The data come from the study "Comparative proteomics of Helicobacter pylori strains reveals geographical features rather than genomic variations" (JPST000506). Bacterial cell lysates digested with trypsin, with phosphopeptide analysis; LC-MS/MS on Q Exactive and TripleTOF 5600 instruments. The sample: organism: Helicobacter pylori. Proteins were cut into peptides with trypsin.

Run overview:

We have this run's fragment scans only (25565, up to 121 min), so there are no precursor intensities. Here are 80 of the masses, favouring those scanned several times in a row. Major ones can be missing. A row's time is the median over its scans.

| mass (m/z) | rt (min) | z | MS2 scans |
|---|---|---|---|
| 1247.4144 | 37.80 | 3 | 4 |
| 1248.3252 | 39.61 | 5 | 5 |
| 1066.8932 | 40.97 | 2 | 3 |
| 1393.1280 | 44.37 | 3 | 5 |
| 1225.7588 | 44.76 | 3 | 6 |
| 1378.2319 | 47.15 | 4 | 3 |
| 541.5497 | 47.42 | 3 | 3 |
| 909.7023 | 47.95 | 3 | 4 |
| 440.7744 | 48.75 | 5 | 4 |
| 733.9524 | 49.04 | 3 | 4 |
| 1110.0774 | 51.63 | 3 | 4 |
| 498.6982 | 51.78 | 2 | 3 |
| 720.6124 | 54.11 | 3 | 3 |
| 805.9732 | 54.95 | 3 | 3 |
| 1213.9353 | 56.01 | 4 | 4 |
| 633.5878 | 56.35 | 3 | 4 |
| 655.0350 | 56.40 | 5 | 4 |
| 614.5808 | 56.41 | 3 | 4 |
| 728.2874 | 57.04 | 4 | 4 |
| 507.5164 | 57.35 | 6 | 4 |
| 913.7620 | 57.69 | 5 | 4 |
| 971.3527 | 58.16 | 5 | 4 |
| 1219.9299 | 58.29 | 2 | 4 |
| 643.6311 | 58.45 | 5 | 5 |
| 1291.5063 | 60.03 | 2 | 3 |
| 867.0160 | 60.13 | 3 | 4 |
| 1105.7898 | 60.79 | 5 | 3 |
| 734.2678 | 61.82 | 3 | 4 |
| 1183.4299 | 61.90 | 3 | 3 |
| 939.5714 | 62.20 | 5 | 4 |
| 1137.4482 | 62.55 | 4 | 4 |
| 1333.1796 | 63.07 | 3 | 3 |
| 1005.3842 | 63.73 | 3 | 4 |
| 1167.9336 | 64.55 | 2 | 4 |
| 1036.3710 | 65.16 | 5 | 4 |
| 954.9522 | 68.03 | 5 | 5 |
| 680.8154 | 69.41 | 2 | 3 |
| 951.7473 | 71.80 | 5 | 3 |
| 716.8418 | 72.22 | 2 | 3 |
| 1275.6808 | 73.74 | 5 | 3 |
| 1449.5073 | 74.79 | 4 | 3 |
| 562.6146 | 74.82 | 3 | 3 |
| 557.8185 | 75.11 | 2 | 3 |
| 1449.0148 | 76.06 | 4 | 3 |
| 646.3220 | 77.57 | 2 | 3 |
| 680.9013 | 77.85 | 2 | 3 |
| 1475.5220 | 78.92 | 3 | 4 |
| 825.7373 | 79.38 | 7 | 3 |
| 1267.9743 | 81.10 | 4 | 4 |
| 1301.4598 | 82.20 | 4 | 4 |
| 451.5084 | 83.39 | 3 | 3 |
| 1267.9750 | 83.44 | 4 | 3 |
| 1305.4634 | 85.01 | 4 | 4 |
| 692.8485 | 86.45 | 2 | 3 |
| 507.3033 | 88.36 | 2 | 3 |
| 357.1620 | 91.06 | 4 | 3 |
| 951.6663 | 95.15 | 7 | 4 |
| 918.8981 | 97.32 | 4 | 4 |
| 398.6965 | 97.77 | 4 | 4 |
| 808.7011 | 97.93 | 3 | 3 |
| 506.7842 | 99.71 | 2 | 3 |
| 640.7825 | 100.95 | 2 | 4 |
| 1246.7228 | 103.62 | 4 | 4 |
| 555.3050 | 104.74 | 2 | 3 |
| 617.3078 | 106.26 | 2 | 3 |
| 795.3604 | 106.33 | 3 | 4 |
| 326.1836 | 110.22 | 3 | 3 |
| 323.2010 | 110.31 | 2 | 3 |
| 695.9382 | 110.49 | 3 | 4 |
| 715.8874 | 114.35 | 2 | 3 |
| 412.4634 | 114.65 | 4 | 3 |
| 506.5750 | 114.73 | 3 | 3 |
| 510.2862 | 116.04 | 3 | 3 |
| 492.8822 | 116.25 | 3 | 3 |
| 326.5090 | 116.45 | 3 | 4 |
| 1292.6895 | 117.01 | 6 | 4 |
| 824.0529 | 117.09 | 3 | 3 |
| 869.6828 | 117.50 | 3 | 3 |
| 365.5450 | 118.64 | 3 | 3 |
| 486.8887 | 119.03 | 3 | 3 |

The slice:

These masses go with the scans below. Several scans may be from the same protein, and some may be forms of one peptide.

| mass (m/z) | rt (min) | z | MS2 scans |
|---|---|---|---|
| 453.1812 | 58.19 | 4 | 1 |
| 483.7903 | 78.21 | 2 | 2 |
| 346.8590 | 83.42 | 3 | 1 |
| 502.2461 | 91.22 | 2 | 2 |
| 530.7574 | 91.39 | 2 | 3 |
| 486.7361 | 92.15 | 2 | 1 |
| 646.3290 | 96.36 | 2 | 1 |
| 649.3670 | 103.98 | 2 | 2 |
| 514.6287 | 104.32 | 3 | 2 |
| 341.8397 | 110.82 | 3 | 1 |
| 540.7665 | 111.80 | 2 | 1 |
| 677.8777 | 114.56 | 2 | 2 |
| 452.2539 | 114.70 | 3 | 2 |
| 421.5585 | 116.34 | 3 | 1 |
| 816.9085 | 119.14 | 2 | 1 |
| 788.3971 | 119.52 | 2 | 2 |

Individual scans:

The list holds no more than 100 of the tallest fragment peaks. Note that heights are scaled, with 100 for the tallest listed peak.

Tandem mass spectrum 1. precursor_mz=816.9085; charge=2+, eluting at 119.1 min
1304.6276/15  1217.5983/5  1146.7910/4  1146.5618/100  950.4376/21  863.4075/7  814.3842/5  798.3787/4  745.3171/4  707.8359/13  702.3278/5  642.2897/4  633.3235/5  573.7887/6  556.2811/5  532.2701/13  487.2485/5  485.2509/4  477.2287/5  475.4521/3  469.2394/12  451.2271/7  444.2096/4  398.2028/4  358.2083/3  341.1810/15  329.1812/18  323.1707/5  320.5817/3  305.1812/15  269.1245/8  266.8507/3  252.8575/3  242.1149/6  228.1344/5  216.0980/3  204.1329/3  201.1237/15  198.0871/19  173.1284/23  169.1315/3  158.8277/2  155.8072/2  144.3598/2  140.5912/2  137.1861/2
Candidates: {"TVQSAPVSTETAQEK[Carbamidomethyl]": "toss-up", "TVQSAPVSTETAQE[Carbamidomethyl]K": "long shot"}
Protein: OmpA family protein (F7218_06335, A0A7K1P178), if the peptide is right
What each peak is under the best match: 173.1284 -> a2, 198.0871 -> int(QS-H2O), 201.1237 -> b2, 204.1329 -> y1, 216.0980 -> int(QS), 228.1344 -> int(VQ), 329.1812 -> b3, 398.2028 -> b4-H2O, 444.2096 -> y3-NH3, 469.2394 -> b5-H2O, 487.2485 -> b5, 532.2701 -> y4, 573.7887 -> y10²⁺, 633.3235 -> y5, 707.8359 -> y13-H2O²⁺, 863.4075 -> y7, 950.4376 -> y8, 1146.5618 -> y10, 1217.5983 -> y11, 1304.6276 -> y12

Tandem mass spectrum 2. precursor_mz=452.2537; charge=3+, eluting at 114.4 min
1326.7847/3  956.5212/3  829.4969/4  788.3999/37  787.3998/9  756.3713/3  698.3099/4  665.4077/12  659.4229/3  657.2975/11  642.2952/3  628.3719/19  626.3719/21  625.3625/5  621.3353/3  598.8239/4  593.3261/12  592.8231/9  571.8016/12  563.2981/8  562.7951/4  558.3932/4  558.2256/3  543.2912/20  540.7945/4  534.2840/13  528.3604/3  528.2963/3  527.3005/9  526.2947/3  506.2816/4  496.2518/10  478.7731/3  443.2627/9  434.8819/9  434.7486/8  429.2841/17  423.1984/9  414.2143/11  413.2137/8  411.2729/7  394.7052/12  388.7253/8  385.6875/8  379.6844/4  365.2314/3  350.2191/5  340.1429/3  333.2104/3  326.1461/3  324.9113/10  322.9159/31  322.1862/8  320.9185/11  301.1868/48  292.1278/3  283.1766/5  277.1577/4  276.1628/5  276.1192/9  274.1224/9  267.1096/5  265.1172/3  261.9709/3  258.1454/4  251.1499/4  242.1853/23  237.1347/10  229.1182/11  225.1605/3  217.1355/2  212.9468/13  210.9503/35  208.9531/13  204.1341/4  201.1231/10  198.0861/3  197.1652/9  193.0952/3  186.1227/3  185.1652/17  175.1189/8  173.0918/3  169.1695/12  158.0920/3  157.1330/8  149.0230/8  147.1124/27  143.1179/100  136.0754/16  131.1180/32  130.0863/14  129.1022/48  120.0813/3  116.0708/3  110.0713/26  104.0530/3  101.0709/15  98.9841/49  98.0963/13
Candidates: {"[Carbamidomethyl]-IVEYQHVKPGK": "likely"}
Protein: Elongation factor P (efp, P56004), if the peptide is right
What each peak is: 101.0709 -> Q immonium, 110.0713 -> H immonium, 129.1022 -> y1-H2O, 130.0863 -> y1-NH3, 136.0754 -> Y immonium, 143.1179 -> a1, 147.1124 -> y1, 186.1227 -> y2-H2O, 204.1341 -> y2, 242.1853 -> a2, 283.1766 -> y3-H2O, 301.1868 -> y3, 333.2104 -> y6²⁺, 365.2314 -> int(HVK), 388.7253 -> y7-NH3²⁺, 411.2729 -> y4-H2O, 429.2841 -> y4, 478.7731 -> y8²⁺, 534.2840 -> y9-H2O²⁺, 543.2912 -> y9²⁺, 592.8231 -> y10²⁺, 593.3261 -> y10²⁺ M+1, 665.4077 -> y6, 956.5212 -> y8

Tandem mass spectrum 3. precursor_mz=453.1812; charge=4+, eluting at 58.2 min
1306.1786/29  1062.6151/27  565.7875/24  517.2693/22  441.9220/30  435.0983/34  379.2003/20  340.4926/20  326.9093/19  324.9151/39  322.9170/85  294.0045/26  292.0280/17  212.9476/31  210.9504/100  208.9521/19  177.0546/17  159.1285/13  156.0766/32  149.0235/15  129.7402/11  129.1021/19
Candidates: no reliable match

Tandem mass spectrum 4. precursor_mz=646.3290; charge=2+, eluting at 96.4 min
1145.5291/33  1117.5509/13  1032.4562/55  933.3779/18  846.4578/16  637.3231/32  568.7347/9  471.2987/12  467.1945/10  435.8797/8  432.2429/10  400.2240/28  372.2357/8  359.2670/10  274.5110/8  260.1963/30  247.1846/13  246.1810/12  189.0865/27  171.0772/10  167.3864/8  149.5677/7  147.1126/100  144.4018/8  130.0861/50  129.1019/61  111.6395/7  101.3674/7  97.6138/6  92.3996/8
Candidates: {"STEQSERDVIK": "near certain"}
Protein: Arginase (A0A6F8E8G8)
What each peak is: 129.1019 -> y1-H2O, 130.0861 -> y1-NH3, 147.1126 -> y1, 171.0772 -> b2-H2O, 189.0865 -> b2, 260.1963 -> y2, 359.2670 -> y3, 467.1945 -> b8²⁺, 637.3231 -> p-H2O²⁺, 846.4578 -> y7, 933.3779 -> b8, 1032.4562 -> b9, 1117.5509 -> a10, 1145.5291 -> b10

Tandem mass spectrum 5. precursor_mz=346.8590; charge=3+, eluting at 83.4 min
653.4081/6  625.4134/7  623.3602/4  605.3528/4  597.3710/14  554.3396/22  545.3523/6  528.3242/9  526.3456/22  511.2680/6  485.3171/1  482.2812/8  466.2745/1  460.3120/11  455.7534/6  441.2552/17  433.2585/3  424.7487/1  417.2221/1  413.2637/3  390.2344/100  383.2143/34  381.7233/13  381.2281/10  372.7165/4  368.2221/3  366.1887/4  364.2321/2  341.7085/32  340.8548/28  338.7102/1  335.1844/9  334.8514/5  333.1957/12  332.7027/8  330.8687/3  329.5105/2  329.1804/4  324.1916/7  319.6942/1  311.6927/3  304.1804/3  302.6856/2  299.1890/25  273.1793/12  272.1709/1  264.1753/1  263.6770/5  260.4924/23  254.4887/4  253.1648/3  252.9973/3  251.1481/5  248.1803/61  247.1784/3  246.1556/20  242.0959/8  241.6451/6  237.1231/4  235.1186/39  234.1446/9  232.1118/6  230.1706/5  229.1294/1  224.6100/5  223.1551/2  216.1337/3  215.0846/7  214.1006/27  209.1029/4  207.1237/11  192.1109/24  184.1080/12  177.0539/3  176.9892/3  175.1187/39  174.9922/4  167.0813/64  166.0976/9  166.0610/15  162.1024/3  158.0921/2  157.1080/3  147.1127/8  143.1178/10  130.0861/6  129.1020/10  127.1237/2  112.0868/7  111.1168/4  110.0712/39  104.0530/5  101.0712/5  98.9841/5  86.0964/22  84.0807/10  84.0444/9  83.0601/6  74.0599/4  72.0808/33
Candidates: {"QMPHTLRR": "near certain"}
Protein: Glutamine synthetase (glnA, P94845)
What each peak is: 74.0599 -> T immonium, 84.0444 -> Q-NH3 immonium, 86.0964 -> L/I immonium, 101.0712 -> a1, 104.0530 -> M immonium, 110.0712 -> H immonium, 112.0868 -> R-NH3 immonium, 157.1080 -> y1-H2O, 158.0921 -> y1-NH3, 175.1187 -> y1, 232.1118 -> a2, 242.0959 -> b2-H2O, 260.4924 -> y6³⁺, 264.1753 -> y4-H2O²⁺, 273.1793 -> y4²⁺, 332.7027 -> y5-H2O²⁺, 333.1957 -> y5-NH3²⁺, 340.8548 -> p-H2O³⁺, 341.7085 -> y5²⁺, 381.2281 -> y6-H2O²⁺, 381.7233 -> y6-NH3²⁺, 390.2344 -> y6²⁺, 455.7534 -> y7²⁺, 528.3242 -> y4-NH3, 545.3523 -> y4, 605.3528 -> int(PHTLR)

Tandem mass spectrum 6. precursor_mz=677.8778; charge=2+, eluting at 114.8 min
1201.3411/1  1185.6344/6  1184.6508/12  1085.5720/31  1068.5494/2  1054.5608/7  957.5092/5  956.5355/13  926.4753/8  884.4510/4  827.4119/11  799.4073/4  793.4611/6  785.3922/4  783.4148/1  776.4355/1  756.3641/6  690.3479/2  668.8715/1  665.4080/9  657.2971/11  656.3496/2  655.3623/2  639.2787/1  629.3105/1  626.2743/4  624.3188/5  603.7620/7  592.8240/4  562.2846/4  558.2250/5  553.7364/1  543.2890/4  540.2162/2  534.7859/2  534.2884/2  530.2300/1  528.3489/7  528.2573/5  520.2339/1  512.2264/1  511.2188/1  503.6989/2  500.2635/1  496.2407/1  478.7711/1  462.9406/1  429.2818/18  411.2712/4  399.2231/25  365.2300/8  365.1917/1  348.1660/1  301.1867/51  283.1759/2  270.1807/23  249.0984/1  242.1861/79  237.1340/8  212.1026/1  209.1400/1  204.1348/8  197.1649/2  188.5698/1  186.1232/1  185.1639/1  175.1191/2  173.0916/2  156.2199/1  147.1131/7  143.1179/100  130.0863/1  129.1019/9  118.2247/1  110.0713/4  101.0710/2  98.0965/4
Candidates: {"[Carbamidomethyl]-IVEYQHVKPGK": "very likely"}
Protein: Elongation factor P (efp, P56004)
What each peak is: 101.0710 -> Q immonium, 110.0713 -> H immonium, 129.1019 -> y1-H2O, 130.0863 -> y1-NH3, 143.1179 -> a1, 147.1131 -> y1, 186.1232 -> y2-H2O, 204.1348 -> y2, 209.1400 -> int(HV-CO), 237.1340 -> int(HV), 242.1861 -> a2, 270.1807 -> b2, 283.1759 -> y3-H2O, 301.1867 -> y3, 365.1917 -> int(QHV), 365.2300 -> int(HVK), 399.2231 -> b3, 411.2712 -> y4-H2O, 429.2818 -> y4, 478.7711 -> y8²⁺, 528.2573 -> int(YQHV), 528.3489 -> y5, 534.2884 -> y9-H2O²⁺, 534.7859 -> y9-NH3²⁺, 543.2890 -> y9²⁺, 562.2846 -> b4, 592.8240 -> y10²⁺, 665.4080 -> y6, 668.8715 -> p-H2O²⁺, 690.3479 -> b5, 776.4355 -> y7-NH3, 793.4611 -> y7, 799.4073 -> a6, 827.4119 -> b6, 926.4753 -> b7, 956.5355 -> y8, 1054.5608 -> b8, 1068.5494 -> y9-NH3, 1085.5720 -> y9, 1184.6508 -> y10

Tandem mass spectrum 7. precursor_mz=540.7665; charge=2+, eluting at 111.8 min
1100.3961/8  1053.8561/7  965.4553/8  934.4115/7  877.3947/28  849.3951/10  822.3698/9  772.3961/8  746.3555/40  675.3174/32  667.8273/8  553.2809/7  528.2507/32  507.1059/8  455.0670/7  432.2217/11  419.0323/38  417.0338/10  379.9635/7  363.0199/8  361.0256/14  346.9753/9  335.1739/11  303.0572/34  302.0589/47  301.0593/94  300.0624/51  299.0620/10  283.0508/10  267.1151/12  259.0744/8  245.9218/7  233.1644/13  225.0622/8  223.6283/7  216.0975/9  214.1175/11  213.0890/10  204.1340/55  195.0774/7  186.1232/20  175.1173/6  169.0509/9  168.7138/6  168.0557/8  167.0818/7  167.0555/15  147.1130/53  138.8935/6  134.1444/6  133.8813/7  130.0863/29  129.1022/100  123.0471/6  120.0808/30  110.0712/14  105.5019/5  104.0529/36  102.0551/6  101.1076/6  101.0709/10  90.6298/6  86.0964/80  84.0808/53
Candidates: {"[Carbamidomethyl]-ARQDFAMGK": "long shot", "ARQD[Carbamidomethyl]FAMGK": "long shot"}
Protein: Phosphogluconate dehydratase (edd, P56111), if the peptide is right
What each peak is under the best match: 84.0808 -> K-NH3 immonium, 101.0709 -> a1, 101.1076 -> K immonium, 104.0529 -> M immonium, 120.0808 -> F immonium, 129.1022 -> y1-H2O, 130.0863 -> y1-NH3, 147.1130 -> y1, 186.1232 -> y2-H2O, 204.1340 -> y2, 335.1739 -> y3, 528.2507 -> b4, 553.2809 -> y5, 675.3174 -> b5, 746.3555 -> b6, 849.3951 -> a7, 877.3947 -> b7, 934.4115 -> b8

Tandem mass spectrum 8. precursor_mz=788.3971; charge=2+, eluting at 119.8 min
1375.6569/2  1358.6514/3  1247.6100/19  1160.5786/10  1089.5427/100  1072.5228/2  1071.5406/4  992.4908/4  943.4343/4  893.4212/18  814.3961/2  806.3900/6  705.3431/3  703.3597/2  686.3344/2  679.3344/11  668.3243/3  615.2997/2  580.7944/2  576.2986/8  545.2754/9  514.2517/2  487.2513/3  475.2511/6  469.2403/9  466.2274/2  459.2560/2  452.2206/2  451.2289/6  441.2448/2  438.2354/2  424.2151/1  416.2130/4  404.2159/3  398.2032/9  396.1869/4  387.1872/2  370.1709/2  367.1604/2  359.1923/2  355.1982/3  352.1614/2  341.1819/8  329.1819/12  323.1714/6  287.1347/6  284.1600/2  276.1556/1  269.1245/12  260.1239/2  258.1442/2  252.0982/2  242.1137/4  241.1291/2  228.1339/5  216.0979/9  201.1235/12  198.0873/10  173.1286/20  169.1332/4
Candidates: {"TVQSAPVSTETAQEK": "near certain"}
Protein: OmpA family protein (F7218_06335, A0A7K1P178)
What each peak is: 173.1286 -> a2, 198.0873 -> int(QS-H2O), 201.1235 -> b2, 216.0979 -> int(QS), 228.1339 -> int(VQ), 258.1442 -> y2-H2O, 269.1245 -> int(QSA-H2O), 276.1556 -> y2, 284.1600 -> int(PVS), 287.1347 -> int(QSA), 329.1819 -> b3, 355.1982 -> int(SAPV), 387.1872 -> y3-NH3, 398.2032 -> b4-H2O, 404.2159 -> y3, 416.2130 -> b4, 459.2560 -> a5, 469.2403 -> b5-H2O, 475.2511 -> y4, 487.2513 -> b5, 514.2517 -> int(PVSTE), 545.2754 -> y10²⁺, 576.2986 -> y5, 580.7944 -> y11²⁺, 615.2997 -> y12-H2O²⁺, 679.3344 -> y13-H2O²⁺, 705.3431 -> y6, 806.3900 -> y7, 893.4212 -> y8, 992.4908 -> y9, 1071.5406 -> y10-H2O, 1072.5228 -> y10-NH3, 1089.5427 -> y10, 1160.5786 -> y11, 1247.6100 -> y12, 1358.6514 -> y13-NH3

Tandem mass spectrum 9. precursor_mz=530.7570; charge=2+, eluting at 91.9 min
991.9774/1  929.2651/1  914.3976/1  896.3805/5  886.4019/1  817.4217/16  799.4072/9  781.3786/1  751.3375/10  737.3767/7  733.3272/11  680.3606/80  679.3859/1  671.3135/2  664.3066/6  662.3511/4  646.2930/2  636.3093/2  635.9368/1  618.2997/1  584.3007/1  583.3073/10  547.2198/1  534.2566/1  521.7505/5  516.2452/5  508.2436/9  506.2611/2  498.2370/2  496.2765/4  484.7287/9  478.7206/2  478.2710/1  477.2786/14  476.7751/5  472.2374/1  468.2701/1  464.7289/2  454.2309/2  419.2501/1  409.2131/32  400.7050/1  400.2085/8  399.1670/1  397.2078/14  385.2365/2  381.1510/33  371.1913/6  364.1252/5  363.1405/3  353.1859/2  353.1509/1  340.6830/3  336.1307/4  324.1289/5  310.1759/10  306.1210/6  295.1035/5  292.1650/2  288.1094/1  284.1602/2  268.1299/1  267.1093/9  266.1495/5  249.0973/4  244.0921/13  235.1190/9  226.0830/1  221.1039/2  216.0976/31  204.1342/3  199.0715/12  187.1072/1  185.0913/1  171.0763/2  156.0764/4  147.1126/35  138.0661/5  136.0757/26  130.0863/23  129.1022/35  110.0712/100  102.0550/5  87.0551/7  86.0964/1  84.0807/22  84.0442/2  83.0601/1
Candidates: {"[Carbamidomethyl]-GEHPSVSYK": "toss-up", "GE[Carbamidomethyl]HPSVSYK": "long shot"}
Protein: Small ribosomal subunit protein bS1 (rpsA, P56008), if the peptide is right
What each peak is under the best match: 84.0442 -> E-H2O immonium, 84.0807 -> K-NH3 immonium, 87.0551 -> a1, 102.0550 -> E immonium, 110.0712 -> H immonium, 129.1022 -> y1-H2O, 130.0863 -> y1-NH3, 136.0757 -> Y immonium, 147.1126 -> y1, 185.0913 -> int(PS), 187.1072 -> int(SV), 216.0976 -> a2, 226.0830 -> b2-H2O, 235.1190 -> int(HP), 244.0921 -> b2, 249.0973 -> int(EH-H2O), 266.1495 -> int(PSV-H2O), 267.1093 -> int(EH), 284.1602 -> int(PSV), 292.1650 -> y2-H2O, 310.1759 -> y2, 340.6830 -> y6²⁺, 363.1405 -> b3-H2O, 371.1913 -> int(PSVS), 381.1510 -> b3, 397.2078 -> y3, 400.2085 -> y7-H2O²⁺, 409.2131 -> y7²⁺, 464.7289 -> y8-H2O²⁺, 496.2765 -> y4, 521.7505 -> p-H2O²⁺, 534.2566 -> int(PSVSY), 547.2198 -> b5-H2O, 583.3073 -> y5, 636.3093 -> a6, 646.2930 -> b6-H2O, 662.3511 -> y6-H2O, 664.3066 -> b6, 680.3606 -> y6, 733.3272 -> b7-H2O, 751.3375 -> b7, 799.4072 -> y7-H2O, 817.4217 -> y7, 886.4019 -> a8, 896.3805 -> b8-H2O, 914.3976 -> b8

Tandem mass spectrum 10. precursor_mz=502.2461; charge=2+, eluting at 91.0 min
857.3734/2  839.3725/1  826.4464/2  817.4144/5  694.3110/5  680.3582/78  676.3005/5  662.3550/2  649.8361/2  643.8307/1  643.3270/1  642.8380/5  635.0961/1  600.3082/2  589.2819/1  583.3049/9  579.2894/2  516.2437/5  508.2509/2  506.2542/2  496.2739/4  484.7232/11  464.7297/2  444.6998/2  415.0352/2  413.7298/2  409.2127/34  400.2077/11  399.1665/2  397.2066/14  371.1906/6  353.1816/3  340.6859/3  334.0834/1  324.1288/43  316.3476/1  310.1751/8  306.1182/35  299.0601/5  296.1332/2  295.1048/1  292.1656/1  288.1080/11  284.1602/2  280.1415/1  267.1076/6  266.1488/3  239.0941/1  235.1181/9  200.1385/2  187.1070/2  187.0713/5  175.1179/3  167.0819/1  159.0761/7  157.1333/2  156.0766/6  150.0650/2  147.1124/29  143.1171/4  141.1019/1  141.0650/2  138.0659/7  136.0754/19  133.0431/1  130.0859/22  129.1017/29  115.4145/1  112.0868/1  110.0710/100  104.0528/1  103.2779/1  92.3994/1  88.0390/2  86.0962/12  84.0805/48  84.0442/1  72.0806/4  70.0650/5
Candidates: {"GEHPSVSYK": "near certain"}
Protein: Small ribosomal subunit protein bS1 (rpsA, P56008)
What each peak is: 70.0650 -> P immonium, 72.0806 -> V immonium, 84.0442 -> E-H2O immonium, 84.0805 -> K-NH3 immonium, 110.0710 -> H immonium, 129.1017 -> y1-H2O, 130.0859 -> y1-NH3, 136.0754 -> Y immonium, 147.1124 -> y1, 159.0761 -> a2, 187.0713 -> b2, 187.1070 -> int(SV), 235.1181 -> int(HP), 266.1488 -> int(PSV-H2O), 267.1076 -> int(EH), 284.1602 -> int(PSV), 292.1656 -> y2-H2O, 296.1332 -> a3, 306.1182 -> b3-H2O, 310.1751 -> y2, 324.1288 -> b3, 340.6859 -> y6²⁺, 371.1906 -> int(PSVS), 397.2066 -> y3, 400.2077 -> y7-H2O²⁺, 409.2127 -> y7²⁺, 464.7297 -> y8-H2O²⁺, 496.2739 -> y4, 583.3049 -> y5, 662.3550 -> y6-H2O, 676.3005 -> b7-H2O, 680.3582 -> y6, 694.3110 -> b7, 817.4144 -> y7, 839.3725 -> b8-H2O, 857.3734 -> b8

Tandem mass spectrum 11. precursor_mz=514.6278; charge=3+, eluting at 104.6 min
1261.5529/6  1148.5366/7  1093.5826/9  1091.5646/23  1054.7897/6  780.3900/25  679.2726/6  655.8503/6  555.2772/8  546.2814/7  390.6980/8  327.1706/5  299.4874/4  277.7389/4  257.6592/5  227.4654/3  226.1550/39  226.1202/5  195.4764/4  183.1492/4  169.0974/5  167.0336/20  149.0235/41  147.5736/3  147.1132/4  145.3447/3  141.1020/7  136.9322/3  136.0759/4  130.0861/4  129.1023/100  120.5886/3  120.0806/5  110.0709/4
Candidates: {"PKPKPITPQSTYGK": "very likely"}
Protein: Outer membrane beta-barrel protein (HG562_07210, A0AAE7TRR2)
What each peak is: 129.1023 -> y1-H2O, 130.0861 -> y1-NH3, 136.0759 -> Y immonium, 147.1132 -> y1, 226.1550 -> b2, 390.6980 -> y7²⁺, 555.2772 -> y5, 780.3900 -> y7, 1091.5646 -> y10

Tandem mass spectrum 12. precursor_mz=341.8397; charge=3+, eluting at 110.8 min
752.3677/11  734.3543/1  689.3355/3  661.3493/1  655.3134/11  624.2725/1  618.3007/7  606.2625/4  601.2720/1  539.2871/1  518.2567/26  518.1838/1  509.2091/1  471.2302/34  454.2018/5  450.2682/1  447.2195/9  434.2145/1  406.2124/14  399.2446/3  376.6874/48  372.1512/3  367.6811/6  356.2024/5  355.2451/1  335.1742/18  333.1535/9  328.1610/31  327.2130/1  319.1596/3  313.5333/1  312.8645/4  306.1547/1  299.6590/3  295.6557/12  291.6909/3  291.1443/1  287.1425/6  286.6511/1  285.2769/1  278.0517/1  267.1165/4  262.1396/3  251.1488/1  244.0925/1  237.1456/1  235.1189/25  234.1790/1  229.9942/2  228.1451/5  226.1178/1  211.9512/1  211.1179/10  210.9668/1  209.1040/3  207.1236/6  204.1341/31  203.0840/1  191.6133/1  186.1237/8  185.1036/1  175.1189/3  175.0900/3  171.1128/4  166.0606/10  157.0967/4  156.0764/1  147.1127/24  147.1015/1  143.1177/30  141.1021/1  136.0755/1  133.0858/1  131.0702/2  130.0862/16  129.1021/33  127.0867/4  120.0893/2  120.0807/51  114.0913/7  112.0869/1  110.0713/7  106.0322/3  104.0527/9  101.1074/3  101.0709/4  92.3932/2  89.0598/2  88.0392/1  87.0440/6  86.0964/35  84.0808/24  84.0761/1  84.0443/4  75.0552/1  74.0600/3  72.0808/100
Candidates: {"ARQDFAMGK": "near certain"}
Protein: Phosphogluconate dehydratase (edd, P56111)
What each peak is: 74.0600 -> y1²⁺, 84.0443 -> Q-NH3 immonium, 84.0808 -> K-NH3 immonium, 88.0392 -> D immonium, 101.0709 -> Q immonium, 101.1074 -> K immonium, 104.0527 -> M immonium, 112.0869 -> R-NH3 immonium, 120.0807 -> F immonium, 129.1021 -> y1-H2O, 130.0862 -> y1-NH3, 147.1127 -> y1, 186.1237 -> y2-H2O, 204.1341 -> y2, 211.1179 -> b2-NH3, 228.1451 -> b2, 335.1742 -> y3, 356.2024 -> b3, 406.2124 -> y4, 454.2018 -> b4-NH3, 471.2302 -> b4, 601.2720 -> b5-NH3, 618.3007 -> b5, 689.3355 -> b6

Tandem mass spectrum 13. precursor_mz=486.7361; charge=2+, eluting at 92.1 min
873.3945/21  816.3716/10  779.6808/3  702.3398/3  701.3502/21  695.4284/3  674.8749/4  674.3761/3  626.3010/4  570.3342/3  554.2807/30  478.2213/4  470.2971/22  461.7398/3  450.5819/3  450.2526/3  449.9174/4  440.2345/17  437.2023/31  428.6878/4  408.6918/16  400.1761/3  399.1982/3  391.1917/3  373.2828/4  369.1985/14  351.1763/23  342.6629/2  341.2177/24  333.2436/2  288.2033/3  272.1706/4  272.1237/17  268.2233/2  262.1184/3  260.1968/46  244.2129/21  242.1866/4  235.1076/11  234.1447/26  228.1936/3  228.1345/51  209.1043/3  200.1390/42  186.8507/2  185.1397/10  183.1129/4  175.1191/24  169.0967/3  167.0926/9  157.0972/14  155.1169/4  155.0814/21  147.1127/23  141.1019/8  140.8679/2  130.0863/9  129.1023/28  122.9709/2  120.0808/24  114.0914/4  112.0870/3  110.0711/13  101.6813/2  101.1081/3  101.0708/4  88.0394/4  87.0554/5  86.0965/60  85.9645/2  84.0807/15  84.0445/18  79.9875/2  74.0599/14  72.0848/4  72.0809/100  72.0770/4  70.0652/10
Candidates: {"VGDFNAH[Carbamidomethyl]R": "very likely"}
Protein: Large ribosomal subunit protein bL17 (rplQ, P56042)
What each peak is: 72.0809 -> V immonium, 87.0554 -> N immonium, 88.0394 -> D immonium, 110.0711 -> H immonium, 112.0870 -> R-NH3 immonium, 120.0808 -> F immonium, 129.1023 -> a2, 157.0972 -> b2, 175.1191 -> y1, 262.1184 -> int(FN), 272.1237 -> b3, 342.6629 -> y5-NH3²⁺, 351.1763 -> y5²⁺, 369.1985 -> y2, 400.1761 -> y6-NH3²⁺, 408.6918 -> y6²⁺, 428.6878 -> y7-NH3²⁺, 437.2023 -> y7²⁺, 440.2345 -> y3, 478.2213 -> p-NH3²⁺, 554.2807 -> y4, 701.3502 -> y5, 816.3716 -> y6, 873.3945 -> y7

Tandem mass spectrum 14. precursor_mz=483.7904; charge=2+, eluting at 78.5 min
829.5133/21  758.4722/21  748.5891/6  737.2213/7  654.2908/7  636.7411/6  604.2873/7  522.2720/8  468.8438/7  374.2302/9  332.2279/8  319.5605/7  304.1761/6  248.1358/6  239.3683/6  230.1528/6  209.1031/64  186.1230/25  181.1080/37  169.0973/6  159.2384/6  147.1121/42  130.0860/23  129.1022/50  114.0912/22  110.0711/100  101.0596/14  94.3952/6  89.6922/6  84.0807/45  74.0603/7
Candidates: {"HALEALK[Carbamidomethyl]K": "likely"}
Protein: 2-oxoacid:acceptor oxidoreductase family protein (oorC, A0A0J8K0E3), if the peptide is right
What each peak is: 84.0807 -> K-NH3 immonium, 110.0711 -> H immonium, 129.1022 -> y1-H2O, 130.0860 -> y1-NH3, 147.1121 -> y1, 181.1080 -> a2, 209.1031 -> b2, 304.1761 -> b3-H2O, 332.2279 -> y2, 522.2720 -> b5, 758.4722 -> y6, 829.5133 -> y7

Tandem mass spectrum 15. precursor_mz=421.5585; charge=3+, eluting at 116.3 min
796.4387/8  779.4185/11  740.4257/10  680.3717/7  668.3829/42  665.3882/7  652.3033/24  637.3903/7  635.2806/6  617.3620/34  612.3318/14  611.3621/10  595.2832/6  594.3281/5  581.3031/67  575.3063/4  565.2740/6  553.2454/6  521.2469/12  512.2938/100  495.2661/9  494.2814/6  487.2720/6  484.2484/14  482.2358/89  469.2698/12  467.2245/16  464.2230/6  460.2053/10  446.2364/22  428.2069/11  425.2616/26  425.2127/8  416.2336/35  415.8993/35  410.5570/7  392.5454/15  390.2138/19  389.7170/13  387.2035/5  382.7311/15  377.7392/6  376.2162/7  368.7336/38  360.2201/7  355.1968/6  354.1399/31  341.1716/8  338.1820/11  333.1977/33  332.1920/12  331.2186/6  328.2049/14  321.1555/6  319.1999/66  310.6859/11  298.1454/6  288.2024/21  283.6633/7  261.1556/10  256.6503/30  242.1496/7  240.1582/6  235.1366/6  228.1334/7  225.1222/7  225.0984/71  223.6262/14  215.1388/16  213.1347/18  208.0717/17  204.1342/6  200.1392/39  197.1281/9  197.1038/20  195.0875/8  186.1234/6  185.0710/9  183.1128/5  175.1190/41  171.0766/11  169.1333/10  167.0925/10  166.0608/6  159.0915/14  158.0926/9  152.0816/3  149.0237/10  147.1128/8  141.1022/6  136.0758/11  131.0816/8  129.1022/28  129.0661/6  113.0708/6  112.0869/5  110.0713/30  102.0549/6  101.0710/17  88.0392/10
Candidates: {"SHELQGVSHIR": "likely", "SHEIQGVSHIR": "long shot"}
Protein: DUF262 domain-containing protein (BB451_04380, A0AB73S6N1)
What each peak is under the best match: 101.0710 -> Q immonium, 102.0549 -> E immonium, 110.0713 -> H immonium, 112.0869 -> R-NH3 immonium, 158.0926 -> y1-NH3, 175.1190 -> y1, 197.1038 -> a2, 213.1347 -> y3²⁺, 225.0984 -> b2, 256.6503 -> y4²⁺, 288.2024 -> y2, 298.1454 -> b5²⁺, 338.1820 -> int(SHI), 354.1399 -> b3, 389.7170 -> y7-H2O²⁺, 390.2138 -> y7-NH3²⁺, 392.5454 -> y10³⁺, 425.2616 -> y3, 467.2245 -> b4, 494.2814 -> y4-H2O, 495.2661 -> y4-NH3, 512.2938 -> y4, 595.2832 -> b5, 611.3621 -> y5, 635.2806 -> b6-NH3, 652.3033 -> b6, 668.3829 -> y6, 779.4185 -> y7-NH3, 796.4387 -> y7

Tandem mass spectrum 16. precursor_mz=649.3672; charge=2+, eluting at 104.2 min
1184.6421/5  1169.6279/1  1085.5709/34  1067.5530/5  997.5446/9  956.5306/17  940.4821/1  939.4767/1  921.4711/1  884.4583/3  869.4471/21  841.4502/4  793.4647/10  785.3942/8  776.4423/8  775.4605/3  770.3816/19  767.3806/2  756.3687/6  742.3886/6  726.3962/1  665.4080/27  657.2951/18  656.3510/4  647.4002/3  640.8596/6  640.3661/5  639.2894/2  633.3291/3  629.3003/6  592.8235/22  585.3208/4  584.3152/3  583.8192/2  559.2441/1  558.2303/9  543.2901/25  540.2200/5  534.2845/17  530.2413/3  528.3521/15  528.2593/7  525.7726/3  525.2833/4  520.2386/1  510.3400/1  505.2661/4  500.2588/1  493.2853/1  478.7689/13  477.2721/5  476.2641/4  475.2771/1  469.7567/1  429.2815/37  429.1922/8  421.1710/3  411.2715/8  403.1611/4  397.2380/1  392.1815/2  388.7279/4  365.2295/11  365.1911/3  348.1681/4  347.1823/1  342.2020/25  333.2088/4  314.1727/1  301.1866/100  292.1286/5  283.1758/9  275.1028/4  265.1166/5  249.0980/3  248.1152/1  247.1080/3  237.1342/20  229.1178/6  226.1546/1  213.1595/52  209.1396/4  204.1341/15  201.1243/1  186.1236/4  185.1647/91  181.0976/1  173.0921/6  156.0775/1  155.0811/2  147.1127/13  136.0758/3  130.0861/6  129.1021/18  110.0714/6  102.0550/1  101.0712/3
Relative to scan 6, the neutral mass is about 57.02 Da lighter. Recurring here: that scan's y6, y7, y8, y8²⁺, y9, y9²⁺, y10 and y10²⁺. Shifted by that mass: scan 6's b2 to 213.1595, b3 to 342.2020, b4 to 505.2661, b5 to 633.3291, b6 to 770.3816.
Candidates: {"IVEYQHVKPGK": "near certain"}
Protein: Elongation factor P (efp, P56004)
What each peak is: 101.0712 -> Q immonium, 102.0550 -> E immonium, 110.0714 -> H immonium, 129.1021 -> y1-H2O, 130.0861 -> y1-NH3, 136.0758 -> Y immonium, 147.1127 -> y1, 155.0811 -> int(PG), 185.1647 -> a2, 186.1236 -> y2-H2O, 201.1243 -> int(VE-CO), 204.1341 -> y2, 209.1396 -> int(HV-CO), 213.1595 -> b2, 226.1546 -> int(KP), 229.1178 -> int(VE), 237.1342 -> int(HV), 283.1758 -> y3-H2O, 292.1286 -> int(YQ), 301.1866 -> y3, 333.2088 -> y6²⁺, 342.2020 -> b3, 365.1911 -> int(QHV), 365.2295 -> int(HVK), 388.7279 -> y7-NH3²⁺, 392.1815 -> int(VEY), 397.2380 -> y7²⁺, 403.1611 -> int(EYQ-H2O), 411.2715 -> y4-H2O, 421.1710 -> int(EYQ), 429.2815 -> y4, 477.2721 -> a4, 478.7689 -> y8²⁺, 493.2853 -> int(QHVK), 505.2661 -> b4, 520.2386 -> int(VEYQ), 528.2593 -> int(YQHV), 528.3521 -> y5, 534.2845 -> y9-H2O²⁺, 543.2901 -> y9²⁺, 558.2303 -> int(EYQH), 583.8192 -> y10-H2O²⁺, 584.3152 -> y10-NH3²⁺, 592.8235 -> y10²⁺, 633.3291 -> b5, 640.3661 -> p-H2O²⁺, 665.4080 -> y6, 742.3886 -> a6, 770.3816 -> b6, 776.4423 -> y7-NH3, 793.4647 -> y7, 841.4502 -> a7, 869.4471 -> b7, 956.5306 -> y8, 997.5446 -> b8, 1067.5530 -> y9-H2O, 1085.5709 -> y9, 1184.6421 -> y10

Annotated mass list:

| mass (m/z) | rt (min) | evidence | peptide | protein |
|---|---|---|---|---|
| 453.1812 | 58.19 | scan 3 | not assigned | - |
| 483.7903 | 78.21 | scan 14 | HALEALK[Carbamidomethyl]K (uncertain) | oorC, if the peptide is right |
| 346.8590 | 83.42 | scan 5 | QMPHTLRR | glnA |
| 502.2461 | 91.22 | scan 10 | GEHPSVSYK | rpsA |
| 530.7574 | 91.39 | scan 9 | [Carbamidomethyl]-GEHPSVSYK (uncertain) | rpsA, if the peptide is right |
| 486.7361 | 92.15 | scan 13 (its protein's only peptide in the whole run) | VGDFNAH[Carbamidomethyl]R | rplQ (rests on one peptide) |
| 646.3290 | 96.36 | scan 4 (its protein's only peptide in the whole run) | STEQSERDVIK | Arginase (A0A6F8E8G8) (rests on one peptide) |
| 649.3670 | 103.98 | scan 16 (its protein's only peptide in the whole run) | IVEYQHVKPGK | efp (rests on one peptide) |
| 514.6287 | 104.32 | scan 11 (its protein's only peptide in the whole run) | PKPKPITPQSTYGK | Outer membrane beta-barrel protein (A0AAE7TRR2) (rests on one peptide) |
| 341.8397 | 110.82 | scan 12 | ARQDFAMGK | edd |
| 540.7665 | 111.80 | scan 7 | [Carbamidomethyl]-ARQDFAMGK (only a guess) | edd, if the peptide is right |
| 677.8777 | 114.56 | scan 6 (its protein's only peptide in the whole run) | [Carbamidomethyl]-IVEYQHVKPGK | efp (rests on one peptide) |
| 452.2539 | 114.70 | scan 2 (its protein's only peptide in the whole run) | [Carbamidomethyl]-IVEYQHVKPGK (uncertain) | efp, if the peptide is right (rests on one peptide) |
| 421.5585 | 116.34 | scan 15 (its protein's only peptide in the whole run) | SHELQGVSHIR (I or L uncertain) | DUF262 domain-containing protein (A0AB73S6N1) (rests on one peptide) |
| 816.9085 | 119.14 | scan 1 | TVQSAPVSTETAQEK[Carbamidomethyl] (only a guess) | OmpA family protein (A0A7K1P178), if the peptide is right |
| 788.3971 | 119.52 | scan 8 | TVQSAPVSTETAQEK | OmpA family protein (A0A7K1P178) |